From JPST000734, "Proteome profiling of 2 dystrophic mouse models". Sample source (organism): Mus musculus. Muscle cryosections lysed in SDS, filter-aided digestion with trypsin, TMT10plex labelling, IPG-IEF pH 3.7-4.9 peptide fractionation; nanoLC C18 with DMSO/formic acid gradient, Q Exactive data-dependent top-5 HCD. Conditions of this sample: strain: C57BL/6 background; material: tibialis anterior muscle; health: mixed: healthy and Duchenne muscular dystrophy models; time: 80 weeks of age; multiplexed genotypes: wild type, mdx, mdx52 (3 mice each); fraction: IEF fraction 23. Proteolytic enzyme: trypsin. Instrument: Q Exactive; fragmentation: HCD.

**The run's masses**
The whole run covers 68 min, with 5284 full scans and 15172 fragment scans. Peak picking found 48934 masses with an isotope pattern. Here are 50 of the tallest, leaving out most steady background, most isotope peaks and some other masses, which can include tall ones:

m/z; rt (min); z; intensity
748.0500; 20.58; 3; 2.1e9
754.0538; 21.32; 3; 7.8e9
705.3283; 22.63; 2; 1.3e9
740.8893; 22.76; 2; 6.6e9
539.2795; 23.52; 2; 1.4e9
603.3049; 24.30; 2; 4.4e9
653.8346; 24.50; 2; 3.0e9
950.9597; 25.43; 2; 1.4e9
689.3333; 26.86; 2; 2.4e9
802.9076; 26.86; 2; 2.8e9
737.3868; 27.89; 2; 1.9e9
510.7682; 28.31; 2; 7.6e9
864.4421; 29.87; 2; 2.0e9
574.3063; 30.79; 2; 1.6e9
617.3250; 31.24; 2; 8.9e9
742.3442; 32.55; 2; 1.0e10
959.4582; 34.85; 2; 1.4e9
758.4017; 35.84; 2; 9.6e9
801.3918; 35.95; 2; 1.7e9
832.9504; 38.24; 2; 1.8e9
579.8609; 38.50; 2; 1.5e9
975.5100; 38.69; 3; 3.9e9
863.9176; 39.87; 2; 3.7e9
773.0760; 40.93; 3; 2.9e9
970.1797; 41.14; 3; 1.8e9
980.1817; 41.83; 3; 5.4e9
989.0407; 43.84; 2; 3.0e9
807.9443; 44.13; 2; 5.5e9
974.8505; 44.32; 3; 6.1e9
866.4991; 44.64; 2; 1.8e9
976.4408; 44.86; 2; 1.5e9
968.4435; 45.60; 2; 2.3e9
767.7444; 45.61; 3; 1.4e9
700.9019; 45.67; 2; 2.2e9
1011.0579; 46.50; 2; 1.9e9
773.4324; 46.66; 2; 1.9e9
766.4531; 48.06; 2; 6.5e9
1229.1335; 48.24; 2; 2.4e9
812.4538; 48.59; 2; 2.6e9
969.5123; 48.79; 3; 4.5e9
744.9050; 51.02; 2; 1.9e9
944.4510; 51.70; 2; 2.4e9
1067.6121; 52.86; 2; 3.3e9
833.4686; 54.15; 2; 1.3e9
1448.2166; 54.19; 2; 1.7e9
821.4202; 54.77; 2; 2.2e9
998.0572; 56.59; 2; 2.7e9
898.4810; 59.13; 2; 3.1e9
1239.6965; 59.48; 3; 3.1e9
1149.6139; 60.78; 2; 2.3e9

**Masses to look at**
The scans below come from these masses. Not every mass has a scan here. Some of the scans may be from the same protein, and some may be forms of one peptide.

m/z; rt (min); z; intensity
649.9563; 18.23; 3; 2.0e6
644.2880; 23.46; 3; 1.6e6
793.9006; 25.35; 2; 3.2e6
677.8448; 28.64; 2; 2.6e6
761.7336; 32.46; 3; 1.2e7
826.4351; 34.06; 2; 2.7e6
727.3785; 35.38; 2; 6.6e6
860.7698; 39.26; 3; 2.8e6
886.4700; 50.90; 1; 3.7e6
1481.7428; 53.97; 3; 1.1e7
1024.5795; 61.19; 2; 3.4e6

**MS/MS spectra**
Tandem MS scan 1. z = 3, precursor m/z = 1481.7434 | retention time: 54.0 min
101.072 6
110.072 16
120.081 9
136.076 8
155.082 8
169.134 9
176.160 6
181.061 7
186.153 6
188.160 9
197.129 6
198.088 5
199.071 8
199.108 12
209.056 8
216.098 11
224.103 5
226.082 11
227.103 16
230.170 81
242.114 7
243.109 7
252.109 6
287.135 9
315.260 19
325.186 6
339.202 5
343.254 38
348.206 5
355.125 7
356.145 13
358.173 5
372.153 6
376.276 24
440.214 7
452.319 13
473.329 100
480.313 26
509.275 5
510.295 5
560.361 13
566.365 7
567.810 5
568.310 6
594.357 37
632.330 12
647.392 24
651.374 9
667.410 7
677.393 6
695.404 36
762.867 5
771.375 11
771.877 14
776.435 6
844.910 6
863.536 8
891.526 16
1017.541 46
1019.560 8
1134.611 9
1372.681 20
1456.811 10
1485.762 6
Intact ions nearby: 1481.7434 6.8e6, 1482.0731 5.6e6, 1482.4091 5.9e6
Putative peptide: [TMT6plex]-LHNTPVQDEYDFVGSLNQEAASQAILPEEPGSESSPK[TMT6plex] via the M+1 peak [good]
Source protein: Cardiomyopathy-associated protein 5 (Cmya5, Q70KF4)
Peak identities: 473.33 y2; 230.17 whole tag; 1017.54 y8; 343.25 b1; 594.36 b3; 695.40 b4; 480.31 b2; 647.39 y4; 376.28 y1; 1372.68 y11; 315.26 a1; 110.07 imm. H; 227.10 internal PE; 891.53 b6; 771.88 b11^2+ iso1; 356.15 internal PEE; 452.32 a2; 560.36 y3; 632.33 b9^2+; 199.11 internal TP; 771.38 b11^2+; 216.10 internal NT; 287.14 internal ASQ; 169.13 internal PV-28; 1134.61 b8; 120.08 imm. F; 155.08 internal PG; 863.54 a6; 136.08 imm. Y; 243.11 internal NQ; 440.21 internal PVQD; 667.41 a4; 566.37 a3; 242.11 internal PGS; 101.07 imm. Q; 325.19 internal PVQ; 776.44 y5; 677.39 b4-18; 844.91 b12^2+; 372.15 internal NQE; 1485.76 y12; 252.11 internal HN; 568.31 b8^2+ iso1; 197.13 internal PV; 358.17 internal AASQ; 224.10 internal PGS-18; 198.09 internal NT-18; 567.81 b8^2+; 762.87 b11-17^2+; 339.20 b4-18^2+; 348.21 b4^2+; 510.30 b7^2+; 509.28 y8^2+

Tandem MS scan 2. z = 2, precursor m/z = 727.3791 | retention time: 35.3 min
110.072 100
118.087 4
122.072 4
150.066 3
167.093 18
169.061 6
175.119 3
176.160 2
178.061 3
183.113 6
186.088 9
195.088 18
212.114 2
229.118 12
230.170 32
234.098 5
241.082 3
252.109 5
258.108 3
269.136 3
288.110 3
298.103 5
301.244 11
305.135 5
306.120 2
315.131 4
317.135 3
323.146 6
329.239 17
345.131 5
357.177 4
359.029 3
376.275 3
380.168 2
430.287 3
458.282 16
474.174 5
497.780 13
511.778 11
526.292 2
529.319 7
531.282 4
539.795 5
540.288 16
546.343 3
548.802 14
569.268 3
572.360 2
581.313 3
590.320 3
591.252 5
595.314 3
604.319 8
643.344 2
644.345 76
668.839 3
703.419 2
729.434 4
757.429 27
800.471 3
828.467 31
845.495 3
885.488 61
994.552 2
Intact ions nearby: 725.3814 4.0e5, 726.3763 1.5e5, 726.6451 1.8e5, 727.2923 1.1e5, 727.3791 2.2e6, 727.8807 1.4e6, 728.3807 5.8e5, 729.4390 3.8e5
Putative peptide: [TMT6plex]-VEADLAGHGQEV [good] or [TMT6plex]-VEADIAGHGQEV [speculative]
These differ only by I and L, which have the same mass.
Source protein: Myoglobin (Mb, P04247)
Peak identities (top candidate): 110.07 imm. H; 644.35 b4; 885.49 b7; 230.17 whole tag; 828.47 b6; 757.43 b5; 167.09 internal GH-28; 195.09 internal GH; 329.24 b1; 458.28 b2; 540.29 b9^2+; 229.12 y2-18; 511.78 b8^2+; 301.24 a1; 186.09 internal GQ; 604.32 b10^2+; 529.32 b3; 323.15 internal HGQ; 305.14 y6-17^2+; 252.11 internal GHG; 357.18 y3-18; 531.28 b9-18^2+; 315.13 internal GQE; 118.09 y1; 729.43 a5; 668.84 b11^2+; 569.27 y5; 595.31 b10-18^2+; 430.29 a2; 800.47 a6; 258.11 internal QE; 380.17 internal GHGQ

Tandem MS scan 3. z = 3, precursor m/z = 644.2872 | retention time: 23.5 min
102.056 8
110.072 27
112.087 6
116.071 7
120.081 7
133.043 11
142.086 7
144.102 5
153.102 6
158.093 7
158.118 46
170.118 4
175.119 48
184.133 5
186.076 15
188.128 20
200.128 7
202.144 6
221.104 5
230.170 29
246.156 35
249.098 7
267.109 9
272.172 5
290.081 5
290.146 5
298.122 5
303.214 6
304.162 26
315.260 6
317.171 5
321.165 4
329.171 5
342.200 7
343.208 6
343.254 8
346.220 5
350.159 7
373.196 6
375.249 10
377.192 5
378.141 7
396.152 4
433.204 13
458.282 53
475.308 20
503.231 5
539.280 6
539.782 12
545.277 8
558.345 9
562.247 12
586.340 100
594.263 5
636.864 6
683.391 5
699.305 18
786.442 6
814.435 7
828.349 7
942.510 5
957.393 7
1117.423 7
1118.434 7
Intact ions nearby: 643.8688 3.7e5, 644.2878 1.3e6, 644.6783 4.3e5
Putative peptide: [TMT6plex]-LDQPMC[Carbamidomethyl]EEHEEER [firm]
Source protein: Tripartite motif-containing 55 (Trim55, G3X8Y1)
Peak identities: 586.34 b3; 458.28 b2; 175.12 y1; 230.17 whole tag; 110.07 imm. H; 304.16 y2; 699.31 y5; 433.20 y3; 562.25 y4; 133.04 imm. C(cam); 558.35 a3; 267.11 internal EH; 343.25 b1; 102.06 imm. E; 378.14 internal EEH-18; 158.09 y1-17; 828.35 y6; 1118.43 y8 iso1; 1117.42 y8; 814.44 b5; 957.39 y7; 249.10 internal EH-18; 350.16 y5^2+; 112.09 imm. R-17; 786.44 a5; 315.26 a1; 683.39 b4; 290.08 internal C[Carbamidomethyl]E; 396.15 internal EEH

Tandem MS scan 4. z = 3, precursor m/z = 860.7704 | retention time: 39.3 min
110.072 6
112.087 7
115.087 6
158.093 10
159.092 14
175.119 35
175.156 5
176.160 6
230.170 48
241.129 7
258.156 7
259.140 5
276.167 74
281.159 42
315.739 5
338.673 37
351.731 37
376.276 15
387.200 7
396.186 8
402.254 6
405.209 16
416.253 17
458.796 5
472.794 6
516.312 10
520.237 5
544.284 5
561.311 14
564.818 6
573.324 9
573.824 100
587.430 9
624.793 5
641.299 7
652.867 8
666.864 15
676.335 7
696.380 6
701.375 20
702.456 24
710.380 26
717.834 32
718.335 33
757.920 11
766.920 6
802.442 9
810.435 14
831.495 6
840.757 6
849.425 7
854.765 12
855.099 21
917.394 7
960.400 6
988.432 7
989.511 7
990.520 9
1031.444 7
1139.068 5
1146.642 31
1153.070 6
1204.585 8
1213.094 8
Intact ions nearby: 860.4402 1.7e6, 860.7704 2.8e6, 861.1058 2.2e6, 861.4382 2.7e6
Putative peptide: [TMT6plex]-K[TMT6plex]DELSDWSLAGEDDRETR [firm]
Source protein: RNA-binding protein FXR1 (Fxr1, Q61584)
Peak identities: 573.82 b6^2+; 276.17 y2; 230.17 whole tag; 281.16 y4^2+; 338.67 y5^2+; 351.73 b2^2+; 175.12 y1; 718.34 y12^2+ iso1; 717.83 y12^2+; 1146.64 b6; 710.38 b8^2+; 702.46 b2; 855.10 prec-17^3+; 701.38 b8-18^2+; 416.25 b3^2+; 405.21 y3; 666.86 b7^2+; 561.31 y4; 159.09 imm. W; 854.77 prec-18^3+; 757.92 b9-18^2+; 158.09 y1-17; 516.31 b5^2+; 587.43 b1; 802.44 b10^2+; 396.19 y6^2+; 988.43 y17-18^2+; 387.20 y3-18; 258.16 y2-18; 1031.44 y9-17; 112.09 imm. R-17; 676.34 y5; 831.50 b3; 564.82 b6-18^2+; 960.40 y8-17; 472.79 b4^2+; 1153.07 b16^2+; 766.92 b9^2+; 544.28 y4-17; 624.79 y11^2+; 259.14 y2-17

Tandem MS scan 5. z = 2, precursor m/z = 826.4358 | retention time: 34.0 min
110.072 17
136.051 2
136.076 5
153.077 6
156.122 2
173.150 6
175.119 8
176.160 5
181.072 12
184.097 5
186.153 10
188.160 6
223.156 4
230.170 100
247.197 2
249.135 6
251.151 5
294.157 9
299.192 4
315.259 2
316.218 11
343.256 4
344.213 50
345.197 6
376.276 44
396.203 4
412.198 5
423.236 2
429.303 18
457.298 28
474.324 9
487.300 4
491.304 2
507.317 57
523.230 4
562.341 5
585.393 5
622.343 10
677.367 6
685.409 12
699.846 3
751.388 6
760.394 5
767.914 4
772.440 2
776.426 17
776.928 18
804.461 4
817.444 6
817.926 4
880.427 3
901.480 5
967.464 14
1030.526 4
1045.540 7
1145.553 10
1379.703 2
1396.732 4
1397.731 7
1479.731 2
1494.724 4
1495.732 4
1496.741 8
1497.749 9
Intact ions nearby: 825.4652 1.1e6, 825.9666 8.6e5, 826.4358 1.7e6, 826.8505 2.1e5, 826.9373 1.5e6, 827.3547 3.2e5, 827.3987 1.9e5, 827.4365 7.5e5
Putative peptide: [TMT6plex]-NLK[Succinyl]SEEDMK[TMT6plex] [good]
Source protein: Myoglobin (Mb, P04247)
Peak identities: 230.17 whole tag; 507.32 y2; 344.21 b1; 376.28 y1; 457.30 b2; 429.30 a2; 967.46 y6; 685.41 b3; 316.22 a1; 622.34 y3; 1145.55 b7; 751.39 y4; 901.48 b5; 817.93 prec-17^2+; 1030.53 b6; 880.43 y5; 772.44 b4

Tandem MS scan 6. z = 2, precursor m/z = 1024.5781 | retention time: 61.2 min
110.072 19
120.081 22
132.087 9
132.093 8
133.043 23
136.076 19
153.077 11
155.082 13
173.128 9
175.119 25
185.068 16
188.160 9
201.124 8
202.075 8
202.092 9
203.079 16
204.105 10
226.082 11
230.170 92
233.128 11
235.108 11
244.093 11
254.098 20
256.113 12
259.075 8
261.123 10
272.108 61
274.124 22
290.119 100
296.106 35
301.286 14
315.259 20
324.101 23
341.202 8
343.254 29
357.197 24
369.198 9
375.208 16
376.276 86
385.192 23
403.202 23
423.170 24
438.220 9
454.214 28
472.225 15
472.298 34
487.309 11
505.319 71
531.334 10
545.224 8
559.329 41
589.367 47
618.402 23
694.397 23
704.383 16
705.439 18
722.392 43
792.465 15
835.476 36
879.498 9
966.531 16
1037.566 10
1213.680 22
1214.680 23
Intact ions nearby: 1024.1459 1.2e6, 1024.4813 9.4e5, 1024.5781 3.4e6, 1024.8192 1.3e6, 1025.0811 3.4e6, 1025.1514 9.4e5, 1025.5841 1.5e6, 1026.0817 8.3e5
Putative peptide: [TMT6plex]-LESYLPGILEDITSIR [firm]
Source protein: Collagen alpha-5(VI) chain (Col6a5, A6H584)
Peak identities: 230.17 whole tag; 589.37 y5; 722.39 b4; 559.33 b3; 835.48 b5; 472.30 b2; 343.25 b1; 175.12 y1; 1214.68 y11 iso1; 694.40 a4; 1213.68 y11; 315.26 a1; 136.08 imm. Y; 531.33 a3

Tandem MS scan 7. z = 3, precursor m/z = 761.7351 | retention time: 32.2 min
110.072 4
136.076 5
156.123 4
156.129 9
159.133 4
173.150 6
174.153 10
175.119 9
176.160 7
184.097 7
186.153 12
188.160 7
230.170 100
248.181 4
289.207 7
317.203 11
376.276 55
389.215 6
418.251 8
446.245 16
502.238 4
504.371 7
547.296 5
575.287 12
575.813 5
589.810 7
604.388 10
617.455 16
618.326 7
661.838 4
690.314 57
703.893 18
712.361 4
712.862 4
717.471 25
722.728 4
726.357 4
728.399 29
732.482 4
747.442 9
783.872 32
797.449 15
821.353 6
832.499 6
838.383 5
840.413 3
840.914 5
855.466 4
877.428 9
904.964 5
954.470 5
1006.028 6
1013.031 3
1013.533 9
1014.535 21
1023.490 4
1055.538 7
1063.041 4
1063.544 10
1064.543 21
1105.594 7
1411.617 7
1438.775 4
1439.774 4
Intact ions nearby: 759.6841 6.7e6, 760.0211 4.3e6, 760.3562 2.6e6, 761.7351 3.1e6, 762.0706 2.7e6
Putative peptide: [TMT6plex]-SEEDMK[TMT6plex]GSEDLK[Succinyl]K[TMT6plex] [good]
Source protein: Myoglobin (Mb, P04247)
Peak identities: 230.17 whole tag; 690.31 b4; 376.28 y1; 783.87 b10^2+; 717.47 y3; 446.25 b2; 797.45 y9^2+; 575.29 b3; 317.20 b1; 604.39 y2; 418.25 a2; 589.81 b6^2+; 1105.59 y7; 289.21 a1; 618.33 b7^2+; 832.50 y4; 821.35 b5; 547.30 a3; 954.47 b12^2+; 840.91 b11^2+ iso1; 661.84 b8^2+; 726.36 b9^2+; 840.41 b11^2+

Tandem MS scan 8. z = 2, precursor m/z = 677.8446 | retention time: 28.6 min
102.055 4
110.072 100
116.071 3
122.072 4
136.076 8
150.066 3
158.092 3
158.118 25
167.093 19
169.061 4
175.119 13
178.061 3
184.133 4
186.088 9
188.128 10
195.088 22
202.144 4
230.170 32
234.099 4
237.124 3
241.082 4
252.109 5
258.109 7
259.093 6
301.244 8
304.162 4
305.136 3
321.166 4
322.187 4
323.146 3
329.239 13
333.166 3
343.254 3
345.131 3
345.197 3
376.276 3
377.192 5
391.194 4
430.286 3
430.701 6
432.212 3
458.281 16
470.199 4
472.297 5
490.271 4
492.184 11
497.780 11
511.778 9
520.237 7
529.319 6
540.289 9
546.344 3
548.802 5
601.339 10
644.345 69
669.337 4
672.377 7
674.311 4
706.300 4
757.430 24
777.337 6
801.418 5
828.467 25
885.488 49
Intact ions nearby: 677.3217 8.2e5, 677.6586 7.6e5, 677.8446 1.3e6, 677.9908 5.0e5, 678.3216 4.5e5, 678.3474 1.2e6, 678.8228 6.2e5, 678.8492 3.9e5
Compared with scan 2, the neutral mass is about 99.07 Da lighter. Shared peaks include that scan's b2, b3, b4, b5, b6, b7, b8^2+ and b9^2+. Shifted by that mass: scan 2's y5 to 470.20 (y4 here).
Putative peptide: [TMT6plex]-VEADLAGHGQE [good] or [TMT6plex]-VEADIAGHGQE [speculative]
These differ only by I and L, which have the same mass.
Source protein: Myoglobin (Mb, P04247)
Peak identities (top candidate): 110.07 imm. H; 644.35 b4; 885.49 b7; 230.17 whole tag; 828.47 b6; 757.43 b5; 195.09 internal GH; 167.09 internal GH-28; 458.28 b2; 329.24 b1; 186.09 internal GQ; 511.78 b8^2+; 540.29 b9^2+; 301.24 a1; 258.11 y2-18; 529.32 b3; 259.09 y2-17; 252.11 internal GHG; 669.34 prec-17^2+; 102.06 imm. E; 470.20 y4; 323.15 internal HGQ; 158.09 internal GQ-28; 430.29 a2

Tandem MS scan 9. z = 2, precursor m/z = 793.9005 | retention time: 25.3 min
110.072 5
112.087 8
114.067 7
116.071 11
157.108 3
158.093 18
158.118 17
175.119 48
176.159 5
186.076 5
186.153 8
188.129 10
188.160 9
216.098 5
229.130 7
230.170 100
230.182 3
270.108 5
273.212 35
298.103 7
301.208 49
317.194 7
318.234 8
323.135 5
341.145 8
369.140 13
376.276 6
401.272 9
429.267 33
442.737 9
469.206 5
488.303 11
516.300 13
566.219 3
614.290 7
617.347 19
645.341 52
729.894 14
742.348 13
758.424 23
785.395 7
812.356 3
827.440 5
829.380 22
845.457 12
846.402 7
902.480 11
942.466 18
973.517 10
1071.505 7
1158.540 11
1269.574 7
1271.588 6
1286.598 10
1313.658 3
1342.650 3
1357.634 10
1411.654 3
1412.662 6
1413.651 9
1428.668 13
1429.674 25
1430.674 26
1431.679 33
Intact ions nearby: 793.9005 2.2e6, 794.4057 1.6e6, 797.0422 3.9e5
Putative peptide: [TMT6plex]-AQSELSGAAD[Dehydrated]EAAR [fair] or [TMT6plex]-AQSELSGAADE[Dehydrated]AAR [speculative]
These differ only in where the modification sits.
Source protein: ATP synthase F(1) complex subunit delta, mitochondrial (Atp5f1d, Q9D3D9)
Peak identities (top candidate): 230.17 whole tag; 645.34 b4; 301.21 b1; 175.12 y1; 273.21 a1; 429.27 b2; 758.42 b5; 829.38 y9; 617.35 a4; 942.47 y10; 158.09 y1-17; 516.30 b3; 742.35 y8; 369.14 internal AAD[Dehydrated]E; 845.46 b6; 902.48 b7; 488.30 a3; 1158.54 y12; 1286.60 y13; 973.52 b8; 401.27 a2; 112.09 imm. R-17; 298.10 internal AD[Dehydrated]E; 614.29 y6; 785.40 prec-17^2+; 229.13 y2-17; 1269.57 y13-17; 1071.51 y11; 317.19 y3; 216.10 internal QS; 827.44 b6-18; 157.11 y1-18; 812.36 y9-17

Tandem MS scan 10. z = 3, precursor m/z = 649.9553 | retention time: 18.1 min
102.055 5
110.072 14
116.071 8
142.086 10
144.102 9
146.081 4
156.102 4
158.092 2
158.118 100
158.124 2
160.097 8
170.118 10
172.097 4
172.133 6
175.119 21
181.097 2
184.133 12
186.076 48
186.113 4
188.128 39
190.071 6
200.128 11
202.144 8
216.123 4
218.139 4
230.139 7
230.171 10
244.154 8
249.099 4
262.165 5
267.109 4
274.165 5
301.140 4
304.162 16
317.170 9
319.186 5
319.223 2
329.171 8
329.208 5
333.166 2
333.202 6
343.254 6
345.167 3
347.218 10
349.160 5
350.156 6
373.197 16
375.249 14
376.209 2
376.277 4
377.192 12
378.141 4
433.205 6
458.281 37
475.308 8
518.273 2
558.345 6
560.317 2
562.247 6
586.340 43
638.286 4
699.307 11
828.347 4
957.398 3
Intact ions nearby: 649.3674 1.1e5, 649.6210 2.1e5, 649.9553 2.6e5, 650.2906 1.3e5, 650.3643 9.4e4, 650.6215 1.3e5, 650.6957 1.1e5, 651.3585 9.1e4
Putative peptide: [TMT6plex]-LDQPM[Oxidation]C[Carbamidomethyl]EEHEEER via the M+1 peak [good]
Source protein: Tripartite motif-containing 55 (Trim55, G3X8Y1)
Peak identities: 586.34 b3; 458.28 b2; 175.12 y1; 304.16 y2; 110.07 imm. H; 699.31 y5; 230.17 whole tag; 562.25 y4; 433.21 y3; 350.16 y5^2+; 343.25 b1; 558.35 a3; 102.06 imm. E; 828.35 y6; 957.40 y7; 158.09 y1-17

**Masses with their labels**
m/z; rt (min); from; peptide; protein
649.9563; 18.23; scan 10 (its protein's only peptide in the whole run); [TMT6plex]-LDQPM[Oxidation]C[Carbamidomethyl]EEHEEER via the M+1 peak; Trim55 (rests on one peptide)
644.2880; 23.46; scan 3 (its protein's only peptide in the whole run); [TMT6plex]-LDQPMC[Carbamidomethyl]EEHEEER; Trim55 (rests on one peptide)
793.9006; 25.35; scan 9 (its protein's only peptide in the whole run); [TMT6plex]-AQSELSGAAD[Dehydrated]EAAR (site uncertain); Atp5f1d (rests on one peptide)
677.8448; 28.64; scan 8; [TMT6plex]-VEADLAGHGQE; Mb
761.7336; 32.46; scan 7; [TMT6plex]-SEEDMK[TMT6plex]GSEDLK[Succinyl]K[TMT6plex]; Mb
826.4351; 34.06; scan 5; [TMT6plex]-NLK[Succinyl]SEEDMK[TMT6plex]; Mb
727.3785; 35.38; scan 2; [TMT6plex]-VEADLAGHGQEV; Mb
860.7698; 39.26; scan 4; [TMT6plex]-K[TMT6plex]DELSDWSLAGEDDRETR; Fxr1
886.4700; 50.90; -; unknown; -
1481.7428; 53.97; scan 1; [TMT6plex]-LHNTPVQDEYDFVGSLNQEAASQAILPEEPGSESSPK[TMT6plex] via the M+1 peak; Cmya5
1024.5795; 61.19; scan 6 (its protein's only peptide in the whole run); [TMT6plex]-LESYLPGILEDITSIR; Col6a5 (rests on one peptide)

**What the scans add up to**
- Scans 2, 5, 7 and 8: 4 peptides of Myoglobin (Mb, P04247). These scans cover residues 18-29 and 49-64 of its 154 residues.